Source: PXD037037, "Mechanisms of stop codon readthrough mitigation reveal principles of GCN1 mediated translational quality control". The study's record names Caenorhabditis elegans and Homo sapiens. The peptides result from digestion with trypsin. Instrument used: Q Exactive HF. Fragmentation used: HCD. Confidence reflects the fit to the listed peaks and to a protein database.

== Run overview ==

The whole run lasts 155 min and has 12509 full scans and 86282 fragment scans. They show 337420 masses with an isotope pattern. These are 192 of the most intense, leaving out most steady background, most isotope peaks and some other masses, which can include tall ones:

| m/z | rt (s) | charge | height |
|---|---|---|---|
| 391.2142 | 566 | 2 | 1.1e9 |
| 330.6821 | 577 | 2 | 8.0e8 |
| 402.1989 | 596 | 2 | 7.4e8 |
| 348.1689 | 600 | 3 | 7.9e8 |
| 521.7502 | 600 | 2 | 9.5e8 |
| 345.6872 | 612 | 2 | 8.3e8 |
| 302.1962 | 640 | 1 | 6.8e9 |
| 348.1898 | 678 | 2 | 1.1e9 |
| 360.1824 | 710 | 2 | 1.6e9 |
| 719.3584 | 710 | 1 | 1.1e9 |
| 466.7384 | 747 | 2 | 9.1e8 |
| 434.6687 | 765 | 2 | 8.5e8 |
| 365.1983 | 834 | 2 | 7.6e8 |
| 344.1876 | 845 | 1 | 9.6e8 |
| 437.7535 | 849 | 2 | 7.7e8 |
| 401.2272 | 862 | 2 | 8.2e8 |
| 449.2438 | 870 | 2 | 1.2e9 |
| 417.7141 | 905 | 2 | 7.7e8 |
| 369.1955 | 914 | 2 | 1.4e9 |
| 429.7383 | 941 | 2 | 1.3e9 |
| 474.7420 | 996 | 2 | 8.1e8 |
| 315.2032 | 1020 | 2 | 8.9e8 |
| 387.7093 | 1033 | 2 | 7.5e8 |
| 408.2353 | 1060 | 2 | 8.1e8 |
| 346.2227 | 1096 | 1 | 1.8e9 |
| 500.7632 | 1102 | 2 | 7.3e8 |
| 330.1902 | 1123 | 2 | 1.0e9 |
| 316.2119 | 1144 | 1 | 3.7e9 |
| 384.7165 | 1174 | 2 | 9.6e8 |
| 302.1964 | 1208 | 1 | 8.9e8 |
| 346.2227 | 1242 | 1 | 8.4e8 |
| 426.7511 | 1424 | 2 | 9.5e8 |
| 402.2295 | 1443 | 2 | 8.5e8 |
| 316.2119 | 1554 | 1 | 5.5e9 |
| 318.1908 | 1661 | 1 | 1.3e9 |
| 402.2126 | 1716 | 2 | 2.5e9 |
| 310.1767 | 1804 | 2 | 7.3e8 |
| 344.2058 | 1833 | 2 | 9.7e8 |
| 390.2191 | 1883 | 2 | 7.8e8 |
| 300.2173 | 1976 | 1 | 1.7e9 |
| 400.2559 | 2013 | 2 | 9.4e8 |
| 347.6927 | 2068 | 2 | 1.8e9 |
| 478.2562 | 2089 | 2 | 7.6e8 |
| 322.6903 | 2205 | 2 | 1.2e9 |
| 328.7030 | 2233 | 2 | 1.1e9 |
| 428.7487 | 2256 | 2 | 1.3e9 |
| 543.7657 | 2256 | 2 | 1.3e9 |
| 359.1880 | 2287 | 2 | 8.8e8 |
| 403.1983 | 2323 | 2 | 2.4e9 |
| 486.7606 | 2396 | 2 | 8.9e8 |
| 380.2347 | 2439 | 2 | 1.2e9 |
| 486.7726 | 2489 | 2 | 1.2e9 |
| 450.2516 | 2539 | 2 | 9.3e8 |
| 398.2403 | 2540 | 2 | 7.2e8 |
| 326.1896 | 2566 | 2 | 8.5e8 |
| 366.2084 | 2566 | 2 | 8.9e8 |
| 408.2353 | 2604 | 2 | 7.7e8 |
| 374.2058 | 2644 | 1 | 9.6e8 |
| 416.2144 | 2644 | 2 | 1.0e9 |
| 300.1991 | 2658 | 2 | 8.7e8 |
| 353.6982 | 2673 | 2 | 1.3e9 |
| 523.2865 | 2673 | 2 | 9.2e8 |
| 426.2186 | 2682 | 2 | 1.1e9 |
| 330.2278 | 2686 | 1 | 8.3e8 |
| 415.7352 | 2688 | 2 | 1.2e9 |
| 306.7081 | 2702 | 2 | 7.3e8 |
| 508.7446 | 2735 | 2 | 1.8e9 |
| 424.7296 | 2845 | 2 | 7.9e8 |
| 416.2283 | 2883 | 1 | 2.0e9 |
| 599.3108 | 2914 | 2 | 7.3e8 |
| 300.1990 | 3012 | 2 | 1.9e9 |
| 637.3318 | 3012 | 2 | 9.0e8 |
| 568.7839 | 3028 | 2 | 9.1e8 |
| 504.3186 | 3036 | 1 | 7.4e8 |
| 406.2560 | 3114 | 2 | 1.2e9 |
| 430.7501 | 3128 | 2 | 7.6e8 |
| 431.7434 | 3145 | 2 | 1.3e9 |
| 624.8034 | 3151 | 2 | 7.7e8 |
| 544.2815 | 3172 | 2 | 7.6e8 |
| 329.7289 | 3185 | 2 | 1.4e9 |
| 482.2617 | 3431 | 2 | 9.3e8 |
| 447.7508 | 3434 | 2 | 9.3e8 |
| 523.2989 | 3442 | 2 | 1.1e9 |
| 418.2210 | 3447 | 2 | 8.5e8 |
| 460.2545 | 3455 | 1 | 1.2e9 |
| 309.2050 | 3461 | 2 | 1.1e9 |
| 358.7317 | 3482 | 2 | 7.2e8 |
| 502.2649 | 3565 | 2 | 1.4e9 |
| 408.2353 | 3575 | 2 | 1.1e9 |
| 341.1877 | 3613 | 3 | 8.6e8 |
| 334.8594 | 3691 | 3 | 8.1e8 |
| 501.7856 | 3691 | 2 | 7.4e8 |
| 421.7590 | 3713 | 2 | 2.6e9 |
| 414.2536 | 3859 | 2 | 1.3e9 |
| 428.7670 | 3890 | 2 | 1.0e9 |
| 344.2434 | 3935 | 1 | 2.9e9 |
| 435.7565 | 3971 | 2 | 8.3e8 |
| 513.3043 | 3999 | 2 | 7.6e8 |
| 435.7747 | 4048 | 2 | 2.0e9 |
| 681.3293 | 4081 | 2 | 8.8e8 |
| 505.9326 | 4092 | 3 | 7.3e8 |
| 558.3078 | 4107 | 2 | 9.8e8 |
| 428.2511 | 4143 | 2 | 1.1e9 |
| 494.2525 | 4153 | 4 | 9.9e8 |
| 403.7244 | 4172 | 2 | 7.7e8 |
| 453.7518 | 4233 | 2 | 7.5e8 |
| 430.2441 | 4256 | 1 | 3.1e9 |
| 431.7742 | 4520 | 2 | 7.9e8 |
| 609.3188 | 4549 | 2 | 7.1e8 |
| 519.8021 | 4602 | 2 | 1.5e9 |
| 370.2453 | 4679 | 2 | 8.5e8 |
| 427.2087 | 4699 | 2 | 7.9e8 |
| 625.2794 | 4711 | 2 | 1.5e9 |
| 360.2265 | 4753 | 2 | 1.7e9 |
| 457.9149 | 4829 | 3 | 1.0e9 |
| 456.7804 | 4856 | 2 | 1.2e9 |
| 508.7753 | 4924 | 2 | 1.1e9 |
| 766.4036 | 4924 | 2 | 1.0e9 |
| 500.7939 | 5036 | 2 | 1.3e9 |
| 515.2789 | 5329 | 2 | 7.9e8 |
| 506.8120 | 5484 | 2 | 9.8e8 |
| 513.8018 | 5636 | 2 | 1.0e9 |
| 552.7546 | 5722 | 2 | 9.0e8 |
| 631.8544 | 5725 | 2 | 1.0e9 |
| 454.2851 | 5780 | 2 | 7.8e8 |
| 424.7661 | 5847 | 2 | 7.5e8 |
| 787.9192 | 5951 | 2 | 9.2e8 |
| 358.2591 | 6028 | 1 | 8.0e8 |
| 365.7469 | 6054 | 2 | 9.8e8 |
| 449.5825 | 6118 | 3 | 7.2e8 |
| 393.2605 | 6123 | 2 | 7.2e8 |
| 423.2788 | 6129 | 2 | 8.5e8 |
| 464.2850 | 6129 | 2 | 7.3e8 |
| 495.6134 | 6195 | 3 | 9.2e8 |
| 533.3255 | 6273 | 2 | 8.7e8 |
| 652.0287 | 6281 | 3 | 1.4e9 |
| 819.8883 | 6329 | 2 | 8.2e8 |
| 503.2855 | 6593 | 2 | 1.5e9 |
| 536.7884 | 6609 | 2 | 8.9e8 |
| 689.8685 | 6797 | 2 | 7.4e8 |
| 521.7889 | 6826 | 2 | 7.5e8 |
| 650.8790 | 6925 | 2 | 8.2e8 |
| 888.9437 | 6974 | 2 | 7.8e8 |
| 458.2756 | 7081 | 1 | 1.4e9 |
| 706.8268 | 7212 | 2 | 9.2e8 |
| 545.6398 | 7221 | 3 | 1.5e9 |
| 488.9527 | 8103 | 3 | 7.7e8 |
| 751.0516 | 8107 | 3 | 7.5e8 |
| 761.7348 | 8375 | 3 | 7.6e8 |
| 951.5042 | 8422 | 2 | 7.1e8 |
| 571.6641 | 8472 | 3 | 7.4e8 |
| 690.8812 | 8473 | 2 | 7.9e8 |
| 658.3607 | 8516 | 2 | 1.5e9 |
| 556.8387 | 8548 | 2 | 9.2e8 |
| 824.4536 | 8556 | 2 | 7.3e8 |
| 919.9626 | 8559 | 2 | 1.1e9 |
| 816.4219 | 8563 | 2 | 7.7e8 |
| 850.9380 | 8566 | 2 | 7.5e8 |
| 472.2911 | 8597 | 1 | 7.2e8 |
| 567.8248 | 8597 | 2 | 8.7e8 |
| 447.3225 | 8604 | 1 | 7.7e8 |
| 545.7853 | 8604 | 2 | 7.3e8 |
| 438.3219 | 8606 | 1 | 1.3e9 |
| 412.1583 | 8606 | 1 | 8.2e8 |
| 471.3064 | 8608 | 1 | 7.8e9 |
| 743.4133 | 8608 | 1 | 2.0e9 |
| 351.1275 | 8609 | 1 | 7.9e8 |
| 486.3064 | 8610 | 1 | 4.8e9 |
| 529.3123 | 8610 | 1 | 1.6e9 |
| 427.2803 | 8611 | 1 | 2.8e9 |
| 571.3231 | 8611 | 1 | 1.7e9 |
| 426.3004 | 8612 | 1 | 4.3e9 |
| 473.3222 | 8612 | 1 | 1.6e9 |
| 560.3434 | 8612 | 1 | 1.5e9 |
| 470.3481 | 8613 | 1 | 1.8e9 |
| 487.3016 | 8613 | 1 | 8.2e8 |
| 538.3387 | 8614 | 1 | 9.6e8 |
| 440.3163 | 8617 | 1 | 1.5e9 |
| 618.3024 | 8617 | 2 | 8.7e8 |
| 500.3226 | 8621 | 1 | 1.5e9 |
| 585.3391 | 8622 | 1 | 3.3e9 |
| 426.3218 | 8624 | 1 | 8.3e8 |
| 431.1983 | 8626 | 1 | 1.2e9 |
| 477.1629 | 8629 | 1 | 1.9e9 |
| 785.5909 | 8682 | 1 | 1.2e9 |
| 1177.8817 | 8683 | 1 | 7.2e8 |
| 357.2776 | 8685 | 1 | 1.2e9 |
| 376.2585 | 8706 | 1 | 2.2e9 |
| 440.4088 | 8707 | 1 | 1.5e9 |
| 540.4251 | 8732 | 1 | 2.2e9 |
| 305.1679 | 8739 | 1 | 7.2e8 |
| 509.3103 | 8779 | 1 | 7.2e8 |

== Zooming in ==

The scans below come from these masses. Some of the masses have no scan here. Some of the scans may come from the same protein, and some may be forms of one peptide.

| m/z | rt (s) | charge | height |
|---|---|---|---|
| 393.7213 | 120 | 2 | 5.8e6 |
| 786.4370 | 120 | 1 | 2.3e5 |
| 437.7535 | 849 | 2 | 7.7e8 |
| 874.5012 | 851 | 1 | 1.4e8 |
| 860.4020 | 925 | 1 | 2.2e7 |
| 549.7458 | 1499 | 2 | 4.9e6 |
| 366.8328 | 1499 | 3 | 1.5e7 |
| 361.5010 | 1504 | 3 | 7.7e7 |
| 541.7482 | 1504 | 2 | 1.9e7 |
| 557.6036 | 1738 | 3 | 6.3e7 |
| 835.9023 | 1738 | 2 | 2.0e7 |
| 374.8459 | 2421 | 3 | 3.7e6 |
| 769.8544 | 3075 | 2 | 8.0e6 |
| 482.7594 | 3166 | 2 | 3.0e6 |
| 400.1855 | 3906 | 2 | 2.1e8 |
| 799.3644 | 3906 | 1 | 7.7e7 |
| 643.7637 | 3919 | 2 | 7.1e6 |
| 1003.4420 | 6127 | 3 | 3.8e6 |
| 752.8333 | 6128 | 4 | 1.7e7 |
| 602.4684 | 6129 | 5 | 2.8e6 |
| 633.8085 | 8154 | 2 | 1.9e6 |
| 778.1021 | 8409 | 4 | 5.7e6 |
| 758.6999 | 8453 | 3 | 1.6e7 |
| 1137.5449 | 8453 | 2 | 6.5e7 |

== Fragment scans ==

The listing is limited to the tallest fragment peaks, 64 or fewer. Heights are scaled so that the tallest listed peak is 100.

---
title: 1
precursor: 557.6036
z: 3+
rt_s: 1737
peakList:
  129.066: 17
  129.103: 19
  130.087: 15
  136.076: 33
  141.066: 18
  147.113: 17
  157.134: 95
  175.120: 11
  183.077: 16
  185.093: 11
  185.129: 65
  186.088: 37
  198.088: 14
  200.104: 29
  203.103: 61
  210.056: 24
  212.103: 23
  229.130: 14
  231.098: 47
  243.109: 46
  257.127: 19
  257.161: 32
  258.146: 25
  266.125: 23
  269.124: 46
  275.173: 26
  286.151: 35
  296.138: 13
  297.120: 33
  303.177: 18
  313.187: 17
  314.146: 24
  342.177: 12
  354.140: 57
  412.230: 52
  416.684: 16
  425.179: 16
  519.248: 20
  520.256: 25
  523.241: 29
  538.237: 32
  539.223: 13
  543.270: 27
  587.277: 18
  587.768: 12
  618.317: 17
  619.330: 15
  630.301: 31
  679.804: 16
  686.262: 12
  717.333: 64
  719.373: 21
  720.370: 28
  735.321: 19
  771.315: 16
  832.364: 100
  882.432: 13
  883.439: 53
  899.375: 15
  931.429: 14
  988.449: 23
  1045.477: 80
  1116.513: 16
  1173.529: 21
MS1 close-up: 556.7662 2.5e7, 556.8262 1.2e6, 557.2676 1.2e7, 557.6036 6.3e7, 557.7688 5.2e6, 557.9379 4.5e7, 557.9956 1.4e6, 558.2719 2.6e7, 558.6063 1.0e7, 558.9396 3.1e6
Annotation:
147.113	y(1)
275.173	y(2)
412.230	y(3)
543.270	y(4)
630.301	y(5)
717.333	y(6)
832.364	y(7)
416.684	y(7)++
931.429	y(8)
988.449	y(9)
1045.477	y(10)
523.241	y(10)++
1116.513	y(11)
1173.529	y(12)
679.804	y(15)++
185.129	b(2)
313.187	b(3)
129.103	y(1)-H2O
130.087	y(1)-NH3
257.161	y(2)-H2O
258.146	y(2)-NH3
735.321	y(16)-NH3++
157.134	a(2)
129.066	internal-GA
186.088	internal-QG
200.104	internal-AQ
243.109	internal-QGG
266.125	internal-HQ
314.146	internal-AQGG
Match: IAQGGAGAGGVDSSMHQK, 0.99
Looks chimeric with: TEYTVSEQR, 2+, precursor 556.77. Ions: y(1) 175.120, b(2) 231.098, y(2) 303.177, y(4) 519.248, y(5) 618.317, y(6) 719.373, y(7) 882.432

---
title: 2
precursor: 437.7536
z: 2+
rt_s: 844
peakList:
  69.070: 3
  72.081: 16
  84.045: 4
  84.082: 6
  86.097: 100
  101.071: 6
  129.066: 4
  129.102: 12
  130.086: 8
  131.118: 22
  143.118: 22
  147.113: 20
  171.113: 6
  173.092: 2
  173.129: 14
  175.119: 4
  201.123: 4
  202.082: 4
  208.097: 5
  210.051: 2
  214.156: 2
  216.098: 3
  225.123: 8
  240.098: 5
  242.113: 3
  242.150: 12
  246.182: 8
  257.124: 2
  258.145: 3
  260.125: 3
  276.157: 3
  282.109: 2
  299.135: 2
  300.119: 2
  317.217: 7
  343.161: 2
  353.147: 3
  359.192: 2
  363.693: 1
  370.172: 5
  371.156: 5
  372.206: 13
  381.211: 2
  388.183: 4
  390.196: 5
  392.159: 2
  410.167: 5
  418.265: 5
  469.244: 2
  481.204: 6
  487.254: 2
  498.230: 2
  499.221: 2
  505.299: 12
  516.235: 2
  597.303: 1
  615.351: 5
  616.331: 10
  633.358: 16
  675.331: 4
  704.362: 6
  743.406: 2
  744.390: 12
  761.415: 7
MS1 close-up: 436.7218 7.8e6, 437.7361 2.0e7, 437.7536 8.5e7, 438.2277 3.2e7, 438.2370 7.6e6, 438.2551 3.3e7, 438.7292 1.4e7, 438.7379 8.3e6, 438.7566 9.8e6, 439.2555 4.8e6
Annotation:
147.113	y(1)
246.182	y(2)
317.217	y(3)
418.265	y(4)
505.299	y(5)
633.358	y(6)
761.415	y(7)
381.211	y(7)++
242.150	b(2)
129.102	y(1)-H2O
130.086	y(1)-NH3
201.123	y(4)-NH3++
615.351	y(6)-H2O
616.331	y(6)-NH3
743.406	y(7)-H2O
744.390	y(7)-NH3
372.206	y(7)-H2O++
225.123	b(2)-NH3
214.156	a(2)
143.118	internal-AV-CO
171.113	internal-AV
173.092	internal-TA
216.098	internal-QS
242.113	internal-STA-H2O
257.124	internal-QQ
260.125	internal-STA
359.192	internal-STAV
388.183	internal-QSTA
72.081	immonium V
84.045	immonium Q-NH3
84.082	immonium K-NH3
86.097	immonium L/I
101.071	immonium Q
Match: IQQSTAVK, 0.99

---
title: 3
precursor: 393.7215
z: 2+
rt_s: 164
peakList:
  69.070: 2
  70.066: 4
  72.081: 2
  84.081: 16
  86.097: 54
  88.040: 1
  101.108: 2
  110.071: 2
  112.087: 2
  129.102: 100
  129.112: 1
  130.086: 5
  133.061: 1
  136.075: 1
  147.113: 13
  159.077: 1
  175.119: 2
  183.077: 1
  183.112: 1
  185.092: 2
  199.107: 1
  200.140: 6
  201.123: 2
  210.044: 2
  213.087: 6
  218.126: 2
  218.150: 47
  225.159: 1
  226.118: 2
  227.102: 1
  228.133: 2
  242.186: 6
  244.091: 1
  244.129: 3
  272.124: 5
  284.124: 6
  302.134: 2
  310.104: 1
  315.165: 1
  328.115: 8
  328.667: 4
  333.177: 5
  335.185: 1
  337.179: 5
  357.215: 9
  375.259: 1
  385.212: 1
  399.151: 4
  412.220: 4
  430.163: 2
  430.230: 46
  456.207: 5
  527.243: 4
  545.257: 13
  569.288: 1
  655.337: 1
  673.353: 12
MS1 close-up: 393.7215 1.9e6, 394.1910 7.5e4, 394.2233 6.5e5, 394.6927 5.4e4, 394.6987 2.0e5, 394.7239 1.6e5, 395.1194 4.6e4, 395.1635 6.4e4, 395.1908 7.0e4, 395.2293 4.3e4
Annotation:
147.113	y(1)
218.150	y(2)
333.177	y(3)
430.230	y(4)
545.257	y(5)
673.353	y(6)
337.179	y(6)++
242.186	b(2)
357.215	b(3)
569.288	b(5)
129.102	y(1)-H2O
130.086	y(1)-NH3
200.140	y(2)-H2O
201.123	y(2)-NH3
315.165	y(3)-H2O
412.220	y(4)-H2O
527.243	y(5)-H2O
655.337	y(6)-H2O
328.667	y(6)-NH3++
225.159	b(2)-NH3
385.212	precursor-NH3++
185.092	internal-DP-CO
213.087	internal-DP
244.129	internal-KD
284.124	internal-PDA
328.115	internal-DPD
399.151	internal-DPDA
456.207	internal-KDPD
70.066	immonium P
84.081	immonium K-NH3
86.097	immonium L/I
88.040	immonium D
101.108	immonium K
Match: IKDPDAK, 0.95

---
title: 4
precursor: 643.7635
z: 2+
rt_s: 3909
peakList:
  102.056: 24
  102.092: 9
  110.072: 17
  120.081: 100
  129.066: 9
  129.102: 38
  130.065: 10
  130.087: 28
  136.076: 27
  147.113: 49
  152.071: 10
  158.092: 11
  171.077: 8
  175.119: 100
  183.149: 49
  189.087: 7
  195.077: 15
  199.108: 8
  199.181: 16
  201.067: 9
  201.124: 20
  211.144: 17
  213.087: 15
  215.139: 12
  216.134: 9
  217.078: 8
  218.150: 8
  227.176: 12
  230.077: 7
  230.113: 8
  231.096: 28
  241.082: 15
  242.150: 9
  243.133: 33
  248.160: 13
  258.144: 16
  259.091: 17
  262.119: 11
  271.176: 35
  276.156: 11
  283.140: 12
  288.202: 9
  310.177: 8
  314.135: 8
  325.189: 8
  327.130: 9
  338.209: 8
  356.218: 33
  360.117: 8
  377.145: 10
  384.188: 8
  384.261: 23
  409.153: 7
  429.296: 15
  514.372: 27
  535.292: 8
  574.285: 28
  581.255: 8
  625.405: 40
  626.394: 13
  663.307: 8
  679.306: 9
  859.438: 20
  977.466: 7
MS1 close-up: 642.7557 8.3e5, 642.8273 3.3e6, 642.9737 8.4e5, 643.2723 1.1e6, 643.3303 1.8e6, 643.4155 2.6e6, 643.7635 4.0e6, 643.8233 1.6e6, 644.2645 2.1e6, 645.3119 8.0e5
Annotation:
147.113	y(1)
276.156	y(2)
581.255	y(4)
259.091	b(2)
129.102	y(1)-H2O
130.087	y(1)-NH3
258.144	y(2)-H2O
241.082	b(2)-H2O
102.056	a(1)
231.096	a(2)
377.145	internal-FND
120.081	immonium F
Match: EEFNDASW(diox)EK, 0.40

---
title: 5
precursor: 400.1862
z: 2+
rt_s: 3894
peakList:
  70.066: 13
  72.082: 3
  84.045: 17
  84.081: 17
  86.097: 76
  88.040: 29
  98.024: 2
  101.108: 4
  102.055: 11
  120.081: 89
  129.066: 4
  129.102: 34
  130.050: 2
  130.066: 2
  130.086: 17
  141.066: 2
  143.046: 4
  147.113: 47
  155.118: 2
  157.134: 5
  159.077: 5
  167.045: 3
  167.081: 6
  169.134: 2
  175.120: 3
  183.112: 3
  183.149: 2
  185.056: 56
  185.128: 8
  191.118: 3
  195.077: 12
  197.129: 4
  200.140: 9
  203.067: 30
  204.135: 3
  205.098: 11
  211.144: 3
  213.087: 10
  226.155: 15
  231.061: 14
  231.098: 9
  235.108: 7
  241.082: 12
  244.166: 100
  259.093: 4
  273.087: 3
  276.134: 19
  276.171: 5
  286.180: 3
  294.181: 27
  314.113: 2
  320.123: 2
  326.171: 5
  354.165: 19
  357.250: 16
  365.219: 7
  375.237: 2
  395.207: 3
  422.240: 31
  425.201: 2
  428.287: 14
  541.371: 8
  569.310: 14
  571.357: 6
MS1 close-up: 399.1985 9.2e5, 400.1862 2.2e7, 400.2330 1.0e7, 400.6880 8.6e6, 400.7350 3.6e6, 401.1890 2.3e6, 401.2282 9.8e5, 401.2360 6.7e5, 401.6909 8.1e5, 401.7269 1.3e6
Annotation:
147.113	y(1)
294.181	y(2)
365.219	y(3)
422.240	y(4)
569.310	y(5)
231.061	b(2)
129.102	y(1)-H2O
130.086	y(1)-NH3
276.171	y(2)-H2O
88.040	a(1)
203.067	a(2)
276.134	internal-FGA
320.123	internal-DFG
84.081	immonium K-NH3
101.108	immonium K
120.081	immonium F
Match: DDFGAFK, 0.99

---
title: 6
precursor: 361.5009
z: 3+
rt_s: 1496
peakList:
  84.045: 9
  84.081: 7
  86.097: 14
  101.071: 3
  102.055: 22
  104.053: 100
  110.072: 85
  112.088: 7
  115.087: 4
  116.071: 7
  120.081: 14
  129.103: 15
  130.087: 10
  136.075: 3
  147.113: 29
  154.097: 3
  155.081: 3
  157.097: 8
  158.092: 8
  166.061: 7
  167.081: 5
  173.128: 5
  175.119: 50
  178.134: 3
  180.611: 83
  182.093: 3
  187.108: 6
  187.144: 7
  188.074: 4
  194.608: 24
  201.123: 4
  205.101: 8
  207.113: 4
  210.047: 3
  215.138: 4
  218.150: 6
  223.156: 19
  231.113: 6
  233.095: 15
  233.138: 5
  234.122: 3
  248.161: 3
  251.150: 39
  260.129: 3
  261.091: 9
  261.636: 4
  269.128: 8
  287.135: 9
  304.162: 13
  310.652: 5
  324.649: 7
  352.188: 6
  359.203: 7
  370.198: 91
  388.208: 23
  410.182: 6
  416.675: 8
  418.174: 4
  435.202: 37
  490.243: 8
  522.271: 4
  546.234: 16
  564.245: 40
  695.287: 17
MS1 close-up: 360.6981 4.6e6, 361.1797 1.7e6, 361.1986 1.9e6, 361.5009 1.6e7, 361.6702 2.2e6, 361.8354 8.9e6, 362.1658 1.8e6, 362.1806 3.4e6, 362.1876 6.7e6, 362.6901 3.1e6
Annotation:
175.119	y(1)
304.162	y(2)
435.202	y(3)
564.245	y(4)
695.287	y(5)
416.675	y(6)++
251.150	b(2)
388.208	b(3)
194.608	b(3)++
260.129	b(4)++
324.649	b(5)++
158.092	y(1)-NH3
287.135	y(2)-NH3
418.174	y(3)-NH3
546.234	y(4)-H2O
233.138	b(2)-H2O
370.198	b(3)-H2O
223.156	a(2)
233.095	internal-ME-CO
261.091	internal-ME
84.045	immonium E-H2O
86.097	immonium L/I
102.055	immonium E
104.053	immonium M
110.072	immonium H
112.088	immonium R-NH3
Match: HLHMEMER, 0.99

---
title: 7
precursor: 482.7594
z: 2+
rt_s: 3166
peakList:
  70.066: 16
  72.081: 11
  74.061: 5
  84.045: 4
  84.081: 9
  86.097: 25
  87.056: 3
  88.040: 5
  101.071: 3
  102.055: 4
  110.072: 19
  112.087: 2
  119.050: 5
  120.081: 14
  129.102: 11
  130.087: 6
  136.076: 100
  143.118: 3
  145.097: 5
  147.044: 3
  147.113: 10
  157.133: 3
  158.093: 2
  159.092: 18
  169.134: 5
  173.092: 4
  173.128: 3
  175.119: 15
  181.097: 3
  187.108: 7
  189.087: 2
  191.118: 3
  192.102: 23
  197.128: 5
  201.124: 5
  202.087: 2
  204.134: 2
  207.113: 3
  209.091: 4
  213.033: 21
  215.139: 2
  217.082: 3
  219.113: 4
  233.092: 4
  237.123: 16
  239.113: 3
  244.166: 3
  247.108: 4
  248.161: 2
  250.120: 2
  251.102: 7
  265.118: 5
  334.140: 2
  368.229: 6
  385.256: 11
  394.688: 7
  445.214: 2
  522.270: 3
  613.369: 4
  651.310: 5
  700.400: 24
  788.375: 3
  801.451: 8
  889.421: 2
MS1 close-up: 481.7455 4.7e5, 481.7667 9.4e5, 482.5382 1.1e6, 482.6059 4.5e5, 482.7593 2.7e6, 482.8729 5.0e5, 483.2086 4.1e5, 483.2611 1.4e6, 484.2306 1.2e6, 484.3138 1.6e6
Annotation:
175.119	y(1)
385.256	y(3)
613.369	y(5)
700.400	y(6)
801.451	y(7)
265.118	b(2)
158.093	y(1)-NH3
368.229	y(3)-NH3
247.108	b(2)-H2O
334.140	b(3)-H2O
237.123	a(2)
169.134	internal-VP-CO
189.087	internal-TS
197.128	internal-VP
217.082	internal-SE
70.066	immonium P
72.081	immonium V
74.061	immonium T
84.045	immonium E-H2O
86.097	immonium L/I
102.055	immonium E
112.087	immonium R-NH3
136.076	immonium Y
Match: YTSEVPLR, 0.90

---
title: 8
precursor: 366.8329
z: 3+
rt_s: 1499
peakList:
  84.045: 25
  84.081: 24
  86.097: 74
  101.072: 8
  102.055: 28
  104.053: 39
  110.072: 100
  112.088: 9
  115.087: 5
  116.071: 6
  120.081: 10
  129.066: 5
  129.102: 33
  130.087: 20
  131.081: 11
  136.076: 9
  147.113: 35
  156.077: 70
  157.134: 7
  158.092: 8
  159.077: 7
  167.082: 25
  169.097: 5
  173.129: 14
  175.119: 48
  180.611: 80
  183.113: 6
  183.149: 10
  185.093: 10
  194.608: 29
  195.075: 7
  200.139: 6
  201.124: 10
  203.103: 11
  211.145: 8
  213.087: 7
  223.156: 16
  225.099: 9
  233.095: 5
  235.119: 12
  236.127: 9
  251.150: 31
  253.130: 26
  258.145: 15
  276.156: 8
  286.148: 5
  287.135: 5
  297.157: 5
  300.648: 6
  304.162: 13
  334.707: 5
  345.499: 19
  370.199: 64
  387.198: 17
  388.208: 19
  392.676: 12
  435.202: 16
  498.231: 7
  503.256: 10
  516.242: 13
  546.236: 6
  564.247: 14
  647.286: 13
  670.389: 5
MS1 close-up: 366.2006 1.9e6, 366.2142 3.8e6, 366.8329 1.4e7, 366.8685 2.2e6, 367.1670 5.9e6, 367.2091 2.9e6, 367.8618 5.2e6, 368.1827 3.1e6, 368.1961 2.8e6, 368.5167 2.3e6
Against scan 6, this peptide measures about 16.00 Da heavier. The peaks in common include that scan's b(2), b(3), b(3)++, y(1), y(2), y(3) and y(4).
Annotation:
175.119	y(1)
304.162	y(2)
435.202	y(3)
564.247	y(4)
251.150	b(2)
388.208	b(3)
194.608	b(3)++
158.092	y(1)-NH3
286.148	y(2)-H2O
287.135	y(2)-NH3
546.236	y(4)-H2O
647.286	y(5)-CH4SO
370.199	b(3)-H2O
223.156	a(2)
345.499	precursor-CH4SO+++
84.045	immonium E-H2O
86.097	immonium L/I
102.055	immonium E
104.053	immonium M
110.072	immonium H
112.088	immonium R-NH3
Match: HLHM(ox)EMER, 0.99

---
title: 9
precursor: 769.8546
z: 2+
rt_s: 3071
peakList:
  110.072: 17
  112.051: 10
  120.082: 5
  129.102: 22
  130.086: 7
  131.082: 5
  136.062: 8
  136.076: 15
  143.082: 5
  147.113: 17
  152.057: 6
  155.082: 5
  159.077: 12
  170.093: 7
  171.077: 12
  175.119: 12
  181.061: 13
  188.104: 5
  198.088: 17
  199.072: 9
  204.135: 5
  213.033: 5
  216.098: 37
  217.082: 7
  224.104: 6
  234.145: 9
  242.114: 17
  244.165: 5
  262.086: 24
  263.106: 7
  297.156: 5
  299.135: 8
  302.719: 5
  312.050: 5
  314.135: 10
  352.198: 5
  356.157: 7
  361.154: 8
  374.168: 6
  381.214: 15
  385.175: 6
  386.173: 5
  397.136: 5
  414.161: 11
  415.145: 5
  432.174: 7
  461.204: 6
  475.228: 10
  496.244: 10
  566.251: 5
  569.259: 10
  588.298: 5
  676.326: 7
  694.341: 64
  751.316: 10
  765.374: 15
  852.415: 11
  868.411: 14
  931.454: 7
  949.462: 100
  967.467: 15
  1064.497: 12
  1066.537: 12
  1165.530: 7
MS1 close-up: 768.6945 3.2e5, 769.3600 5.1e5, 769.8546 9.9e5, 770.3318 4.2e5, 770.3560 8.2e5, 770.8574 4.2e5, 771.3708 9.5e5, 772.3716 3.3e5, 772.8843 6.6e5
Annotation:
147.113	y(1)
234.145	y(2)
381.214	y(3)
496.244	y(4)
694.341	y(6)
765.374	y(7)
852.415	y(8)
949.462	y(9)
475.228	y(9)++
1064.497	y(10)
1165.530	y(11)
159.077	b(2)
374.168	b(4)
129.102	y(1)-H2O
130.086	y(1)-NH3
676.326	y(6)-H2O
931.454	y(9)-H2O
242.114	b(3)-H2O
356.157	b(4)-H2O
131.082	a(2)
188.104	internal-TN-CO
198.088	internal-TN-H2O
199.072	internal-TD-H2O
216.098	internal-TN
217.082	internal-TD
314.135	internal-TDP
385.175	internal-APTD
432.174	internal-TNTD
461.204	internal-PTDF
569.259	internal-PSAPTD
120.082	immonium F
Match: ASTNTDPSAPTDFSK, 0.99

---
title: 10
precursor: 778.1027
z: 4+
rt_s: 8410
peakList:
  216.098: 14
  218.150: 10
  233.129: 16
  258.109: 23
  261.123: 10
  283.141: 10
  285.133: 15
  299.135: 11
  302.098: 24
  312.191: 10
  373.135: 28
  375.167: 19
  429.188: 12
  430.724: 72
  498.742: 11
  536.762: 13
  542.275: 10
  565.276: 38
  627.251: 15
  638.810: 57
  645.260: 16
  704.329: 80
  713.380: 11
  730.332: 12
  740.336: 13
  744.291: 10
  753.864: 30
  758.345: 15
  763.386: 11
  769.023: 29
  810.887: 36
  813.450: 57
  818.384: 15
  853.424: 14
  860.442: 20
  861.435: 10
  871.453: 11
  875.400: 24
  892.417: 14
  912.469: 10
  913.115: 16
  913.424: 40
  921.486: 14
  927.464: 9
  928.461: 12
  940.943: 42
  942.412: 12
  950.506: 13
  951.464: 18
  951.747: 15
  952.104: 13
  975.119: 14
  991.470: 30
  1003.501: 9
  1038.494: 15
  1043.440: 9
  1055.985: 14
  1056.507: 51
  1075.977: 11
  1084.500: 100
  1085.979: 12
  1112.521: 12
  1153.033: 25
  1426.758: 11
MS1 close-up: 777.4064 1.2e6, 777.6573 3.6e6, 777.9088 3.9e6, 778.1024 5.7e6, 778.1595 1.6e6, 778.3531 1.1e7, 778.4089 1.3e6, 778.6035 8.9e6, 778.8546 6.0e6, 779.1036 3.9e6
Annotation: no assignments
Match: unassigned

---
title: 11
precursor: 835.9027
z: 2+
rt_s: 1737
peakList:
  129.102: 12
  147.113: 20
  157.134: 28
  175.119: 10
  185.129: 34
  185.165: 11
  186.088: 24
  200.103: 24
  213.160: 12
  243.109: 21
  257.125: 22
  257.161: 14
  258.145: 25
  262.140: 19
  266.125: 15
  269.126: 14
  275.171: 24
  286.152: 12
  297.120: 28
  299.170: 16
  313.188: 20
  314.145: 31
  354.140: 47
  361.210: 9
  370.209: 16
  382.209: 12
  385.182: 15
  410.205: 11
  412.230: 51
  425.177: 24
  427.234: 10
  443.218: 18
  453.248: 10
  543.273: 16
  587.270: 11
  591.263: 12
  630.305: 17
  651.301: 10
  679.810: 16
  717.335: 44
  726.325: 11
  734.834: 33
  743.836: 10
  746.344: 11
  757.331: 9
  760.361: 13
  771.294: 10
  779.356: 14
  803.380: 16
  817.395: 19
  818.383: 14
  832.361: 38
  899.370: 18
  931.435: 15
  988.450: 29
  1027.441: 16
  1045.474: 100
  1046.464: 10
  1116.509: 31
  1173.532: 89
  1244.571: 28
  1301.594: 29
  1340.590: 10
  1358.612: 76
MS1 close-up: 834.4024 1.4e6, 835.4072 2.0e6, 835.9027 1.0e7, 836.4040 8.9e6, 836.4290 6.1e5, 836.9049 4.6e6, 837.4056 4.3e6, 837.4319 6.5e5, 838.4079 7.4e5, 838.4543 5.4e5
Same neutral mass as scan 1, at another charge and at about the same time. Recurring here: scan 1's y(6), y(7), y(8), y(9), y(10), y(11), y(12) and y(15)++.
Annotation:
147.113	y(1)
275.171	y(2)
412.230	y(3)
543.273	y(4)
630.305	y(5)
717.335	y(6)
832.361	y(7)
931.435	y(8)
988.450	y(9)
1045.474	y(10)
1116.509	y(11)
1173.532	y(12)
587.270	y(12)++
1244.571	y(13)
1301.594	y(14)
651.301	y(14)++
1358.612	y(15)
679.810	y(15)++
743.836	y(16)++
779.356	y(17)++
185.129	b(2)
313.188	b(3)
370.209	b(4)
427.234	b(5)
129.102	y(1)-H2O
257.161	y(2)-H2O
258.145	y(2)-NH3
1340.590	y(15)-H2O
734.834	y(16)-H2O++
410.205	b(5)-NH3
157.134	a(2)
186.088	internal-QG
200.103	internal-AQ
243.109	internal-QGG
257.125	internal-AQG
266.125	internal-HQ
314.145	internal-AQGG
Match: IAQGGAGAGGVDSSMHQK, 0.99

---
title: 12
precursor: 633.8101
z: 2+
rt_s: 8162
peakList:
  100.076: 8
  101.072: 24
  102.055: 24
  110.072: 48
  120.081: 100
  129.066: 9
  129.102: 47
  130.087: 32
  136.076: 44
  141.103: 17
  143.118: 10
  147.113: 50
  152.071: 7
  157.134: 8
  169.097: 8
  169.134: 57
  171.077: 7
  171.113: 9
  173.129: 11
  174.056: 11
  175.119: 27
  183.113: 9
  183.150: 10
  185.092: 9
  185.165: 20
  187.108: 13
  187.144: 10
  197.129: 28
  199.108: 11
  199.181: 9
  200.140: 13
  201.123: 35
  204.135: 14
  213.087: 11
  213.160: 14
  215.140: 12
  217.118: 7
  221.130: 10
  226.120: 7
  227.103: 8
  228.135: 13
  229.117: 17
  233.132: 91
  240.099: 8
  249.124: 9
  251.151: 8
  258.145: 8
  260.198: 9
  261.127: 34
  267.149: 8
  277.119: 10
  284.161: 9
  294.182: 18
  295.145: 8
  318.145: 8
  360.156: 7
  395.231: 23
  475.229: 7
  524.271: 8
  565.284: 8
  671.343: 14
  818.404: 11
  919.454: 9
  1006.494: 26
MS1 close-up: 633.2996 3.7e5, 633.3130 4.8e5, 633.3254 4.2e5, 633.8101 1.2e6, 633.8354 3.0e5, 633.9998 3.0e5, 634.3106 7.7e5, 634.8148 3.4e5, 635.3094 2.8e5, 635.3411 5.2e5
Annotation:
147.113	y(1)
294.182	y(2)
395.231	y(3)
524.271	y(4)
671.343	y(5)
818.404	y(6)
919.454	y(7)
1006.494	y(8)
261.127	b(2)
129.102	y(1)-H2O
130.087	y(1)-NH3
197.129	b(2)-CH4SO
284.161	b(3)-CH4SO
233.132	a(2)
102.055	immonium E
120.081	immonium F
Match: M(ox)LSTFFETFK, 0.99

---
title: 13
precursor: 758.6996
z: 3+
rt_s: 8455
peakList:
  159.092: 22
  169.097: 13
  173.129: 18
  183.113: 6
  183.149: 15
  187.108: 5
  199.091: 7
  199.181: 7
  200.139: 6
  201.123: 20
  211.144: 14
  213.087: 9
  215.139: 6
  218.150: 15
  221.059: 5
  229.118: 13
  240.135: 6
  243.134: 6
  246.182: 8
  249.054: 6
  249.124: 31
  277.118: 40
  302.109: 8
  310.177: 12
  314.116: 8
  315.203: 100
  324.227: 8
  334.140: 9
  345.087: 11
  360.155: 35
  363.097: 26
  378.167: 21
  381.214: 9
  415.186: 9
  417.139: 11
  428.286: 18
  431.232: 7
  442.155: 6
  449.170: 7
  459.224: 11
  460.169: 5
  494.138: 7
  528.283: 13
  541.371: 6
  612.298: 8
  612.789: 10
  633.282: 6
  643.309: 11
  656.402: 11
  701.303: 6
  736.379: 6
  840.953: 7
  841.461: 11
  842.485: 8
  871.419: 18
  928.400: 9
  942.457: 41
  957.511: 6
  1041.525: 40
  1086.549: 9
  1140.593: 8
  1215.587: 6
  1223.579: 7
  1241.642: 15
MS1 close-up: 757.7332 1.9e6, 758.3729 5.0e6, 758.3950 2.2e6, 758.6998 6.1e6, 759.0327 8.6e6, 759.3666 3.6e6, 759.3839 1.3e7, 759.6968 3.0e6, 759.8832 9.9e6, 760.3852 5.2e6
Annotation:
218.150	y(2)
315.203	y(3)
428.286	y(4)
541.371	y(5)
656.402	y(6)
842.485	y(7)
957.511	y(8)
1086.549	y(9)
1215.587	y(10)
229.118	b(2)
415.186	b(4)
701.303	b(7)
200.139	y(2)-H2O
928.400	b(10)-H2O
201.123	a(2)
324.227	internal-LLP
417.139	internal-DWD
528.283	internal-WDLL
159.092	immonium W
Match: IDGESAQTGSLEEDWDLLPAK, 0.99

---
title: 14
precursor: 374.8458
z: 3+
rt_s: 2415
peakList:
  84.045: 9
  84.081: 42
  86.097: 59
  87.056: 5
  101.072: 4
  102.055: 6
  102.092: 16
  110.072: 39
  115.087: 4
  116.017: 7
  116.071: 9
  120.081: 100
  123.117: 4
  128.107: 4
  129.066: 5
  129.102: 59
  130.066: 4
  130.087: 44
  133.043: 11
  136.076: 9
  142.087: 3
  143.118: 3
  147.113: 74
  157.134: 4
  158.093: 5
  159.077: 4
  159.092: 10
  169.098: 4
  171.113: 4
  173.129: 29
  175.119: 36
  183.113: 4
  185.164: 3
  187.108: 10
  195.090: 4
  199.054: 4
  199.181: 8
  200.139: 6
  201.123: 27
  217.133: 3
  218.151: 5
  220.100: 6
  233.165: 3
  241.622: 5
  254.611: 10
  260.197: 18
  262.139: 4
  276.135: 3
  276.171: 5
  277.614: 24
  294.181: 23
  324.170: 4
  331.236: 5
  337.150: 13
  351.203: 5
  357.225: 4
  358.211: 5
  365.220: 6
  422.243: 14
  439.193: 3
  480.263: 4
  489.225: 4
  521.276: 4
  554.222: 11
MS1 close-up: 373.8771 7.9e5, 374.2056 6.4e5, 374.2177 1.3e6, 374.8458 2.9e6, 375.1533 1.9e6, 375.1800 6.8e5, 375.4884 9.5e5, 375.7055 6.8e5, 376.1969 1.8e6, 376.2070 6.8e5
Compared with scan 5, the neutral mass is about 323.16 Da heavier. Shared peaks include that scan's y(1), y(2), y(3) and y(4). Shifted by that mass: scan 5's b(2) to 554.222 (b(4) here).
Annotation:
147.113	y(1)
294.181	y(2)
365.220	y(3)
183.113	y(3)++
422.243	y(4)
324.170	b(2)
439.193	b(3)
220.100	b(3)++
554.222	b(4)
277.614	b(4)++
129.102	y(1)-H2O
130.087	y(1)-NH3
276.171	y(2)-H2O
101.072	internal-GA-CO
129.066	internal-GA
276.135	internal-FGA
84.081	immonium K-NH3
110.072	immonium H
120.081	immonium F
Match: HK(cm)DDFGAFK, 0.75

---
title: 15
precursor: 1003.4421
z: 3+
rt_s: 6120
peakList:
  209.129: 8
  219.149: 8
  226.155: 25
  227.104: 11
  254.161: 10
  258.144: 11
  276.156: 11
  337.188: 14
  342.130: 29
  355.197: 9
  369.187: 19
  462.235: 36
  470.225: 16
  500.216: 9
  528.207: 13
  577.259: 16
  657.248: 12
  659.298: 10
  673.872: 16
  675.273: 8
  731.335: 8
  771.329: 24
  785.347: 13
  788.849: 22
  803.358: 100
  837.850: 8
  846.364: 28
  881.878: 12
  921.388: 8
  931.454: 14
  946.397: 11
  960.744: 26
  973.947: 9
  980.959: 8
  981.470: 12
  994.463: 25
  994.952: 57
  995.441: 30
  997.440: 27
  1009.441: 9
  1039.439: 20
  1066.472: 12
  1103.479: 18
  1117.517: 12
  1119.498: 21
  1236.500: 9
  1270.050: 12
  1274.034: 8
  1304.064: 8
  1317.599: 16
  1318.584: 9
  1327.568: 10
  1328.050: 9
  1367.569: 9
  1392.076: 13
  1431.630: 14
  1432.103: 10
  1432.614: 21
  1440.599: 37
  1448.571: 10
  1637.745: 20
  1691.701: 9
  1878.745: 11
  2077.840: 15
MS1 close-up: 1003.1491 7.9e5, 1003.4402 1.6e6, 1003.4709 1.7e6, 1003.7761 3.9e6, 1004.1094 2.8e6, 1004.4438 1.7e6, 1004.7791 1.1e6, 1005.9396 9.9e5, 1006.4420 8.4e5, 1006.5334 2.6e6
Annotation:
276.156	y(2)
462.235	y(3)
577.259	y(4)
803.358	y(6)
931.454	y(7)
1117.517	y(9)
1317.599	y(11)
659.298	y(11)++
1432.614	y(12)
1119.498	y(18)++
1270.050	y(20)++
1327.568	y(21)++
1392.076	y(22)++
1440.599	y(23)++
960.744	y(23)+++
226.155	b(2)
355.197	b(3)
470.225	b(4)
771.329	b(6)
731.335	b(11)++
788.849	b(12)++
1691.701	b(13)
846.364	b(13)++
881.878	b(14)++
946.397	b(15)++
2077.840	b(17)
1039.439	b(17)++
1103.479	b(18)++
1274.034	b(21)++
1431.630	b(23)++
258.144	y(2)-H2O
785.347	y(6)-H2O
1432.103	y(23)-NH3++
209.129	b(2)-NH3
337.188	b(3)-H2O
227.104	b(4)-NH3++
837.850	b(13)-NH3++
997.440	precursor-H2O+++
342.130	internal-PED
528.207	internal-PEDW
657.248	internal-PEDWE
Match: KPEDWDEREYIDDAEDAKPEDWEK, 0.99

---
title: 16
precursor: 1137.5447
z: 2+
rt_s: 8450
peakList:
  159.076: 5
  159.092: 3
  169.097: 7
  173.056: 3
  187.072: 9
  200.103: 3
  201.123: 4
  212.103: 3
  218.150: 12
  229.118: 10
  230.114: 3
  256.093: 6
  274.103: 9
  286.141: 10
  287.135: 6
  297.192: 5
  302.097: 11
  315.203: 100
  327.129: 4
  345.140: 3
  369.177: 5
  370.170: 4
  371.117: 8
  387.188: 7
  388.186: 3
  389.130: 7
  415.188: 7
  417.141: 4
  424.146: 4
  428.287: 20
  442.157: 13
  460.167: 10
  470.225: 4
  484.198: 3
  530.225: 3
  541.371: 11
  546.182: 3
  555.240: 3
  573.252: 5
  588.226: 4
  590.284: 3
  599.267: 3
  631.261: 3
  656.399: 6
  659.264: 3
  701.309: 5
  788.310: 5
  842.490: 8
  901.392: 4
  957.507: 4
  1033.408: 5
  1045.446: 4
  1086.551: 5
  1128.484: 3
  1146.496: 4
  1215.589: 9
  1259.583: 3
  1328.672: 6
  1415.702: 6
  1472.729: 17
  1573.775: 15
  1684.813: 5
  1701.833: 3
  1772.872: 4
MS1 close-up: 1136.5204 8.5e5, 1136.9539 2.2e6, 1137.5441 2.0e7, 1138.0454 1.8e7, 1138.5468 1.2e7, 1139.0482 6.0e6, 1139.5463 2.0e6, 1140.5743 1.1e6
Same neutral mass as scan 13, in a different charge state and at about the same time. Shared peaks include scan 13's y(2), y(3), y(4), y(5), y(6), y(8), y(9) and y(10).
Annotation:
218.150	y(2)
315.203	y(3)
428.287	y(4)
541.371	y(5)
656.399	y(6)
957.507	y(8)
1086.551	y(9)
1215.589	y(10)
1328.672	y(11)
1415.702	y(12)
1472.729	y(13)
1573.775	y(14)
1701.833	y(15)
1772.872	y(16)
229.118	b(2)
286.141	b(3)
573.252	b(6)
701.309	b(7)
297.192	y(3)-H2O
1684.813	y(15)-NH3
555.240	b(6)-H2O
201.123	a(2)
159.076	internal-SA
169.097	internal-PA
173.056	internal-DG
187.072	internal-GE
200.103	internal-AQ
212.103	internal-QT-H2O
230.114	internal-QT
256.093	internal-GES-H2O
274.103	internal-GES
287.135	internal-SAQ
302.097	internal-DGE
345.140	internal-GESA
387.188	internal-GSLE
388.186	internal-SAQT
389.130	internal-DGES
417.141	internal-DWD
530.225	internal-DWDL
546.182	internal-EDWD
159.092	immonium W
Match: IDGESAQTGSLEEDWDLLPAK, 0.99

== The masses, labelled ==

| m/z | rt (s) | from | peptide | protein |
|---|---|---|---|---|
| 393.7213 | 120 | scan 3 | IKDPDAK | crt-1 |
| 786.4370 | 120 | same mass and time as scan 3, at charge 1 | IKDPDAK | crt-1 |
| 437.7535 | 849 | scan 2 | IQQSTAVK | rpl-9 |
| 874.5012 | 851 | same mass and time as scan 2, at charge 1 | IQQSTAVK | rpl-9 |
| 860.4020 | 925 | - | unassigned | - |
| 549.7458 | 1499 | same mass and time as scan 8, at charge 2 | HLHM(ox)EMER | rpl-9 |
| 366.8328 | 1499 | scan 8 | HLHM(ox)EMER | rpl-9 |
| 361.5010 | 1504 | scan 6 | HLHMEMER | rpl-9 |
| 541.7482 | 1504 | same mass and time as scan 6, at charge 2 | HLHMEMER | rpl-9 |
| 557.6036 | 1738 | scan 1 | IAQGGAGAGGVDSSMHQK | ile-1 |
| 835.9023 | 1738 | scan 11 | IAQGGAGAGGVDSSMHQK | ile-1 |
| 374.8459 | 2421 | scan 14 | HK(cm)DDFGAFK (uncertain) | crt-1, if the peptide is right |
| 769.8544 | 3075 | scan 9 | ASTNTDPSAPTDFSK | cdl-1 |
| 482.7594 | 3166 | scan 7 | YTSEVPLR | cdl-1 |
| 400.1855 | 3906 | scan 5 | DDFGAFK | crt-1 |
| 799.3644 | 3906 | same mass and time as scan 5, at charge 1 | DDFGAFK | crt-1 |
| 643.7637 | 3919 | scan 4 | EEFNDASW(diox)EK (only a guess) | crt-1, if the peptide is right |
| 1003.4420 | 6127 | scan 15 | KPEDWDEREYIDDAEDAKPEDWEK | crt-1 |
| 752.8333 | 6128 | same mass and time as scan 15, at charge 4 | KPEDWDEREYIDDAEDAKPEDWEK | crt-1 |
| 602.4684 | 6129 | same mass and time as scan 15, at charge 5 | KPEDWDEREYIDDAEDAKPEDWEK | crt-1 |
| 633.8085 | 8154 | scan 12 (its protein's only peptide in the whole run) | M(ox)LSTFFETFK | DUF148 domain-containing protein (Q21151) (rests on one peptide) |
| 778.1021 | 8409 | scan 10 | unassigned | - |
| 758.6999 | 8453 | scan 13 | IDGESAQTGSLEEDWDLLPAK | crt-1 |
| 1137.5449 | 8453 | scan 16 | IDGESAQTGSLEEDWDLLPAK | crt-1 |

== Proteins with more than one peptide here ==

- Scans 2, 6 and 8: 2 peptides of Large ribosomal subunit protein uL6 (rpl-9, Q95Y90). These scans cover residues 40-47 and 159-166 of its 189 residues.
- Scans 3, 5, 13, 15 and 16: 4 peptides of Calreticulin (crt-1, P27798). These scans cover residues 39-45, 181-201 and 203-233 of its 395 residues. Scans 4 and 14 may belong here too.
- Scans 7 and 9: 2 peptides of Histone RNA hairpin-binding protein (cdl-1, Q09599). These scans cover residues 231-238 and 349-363 of its 367 residues.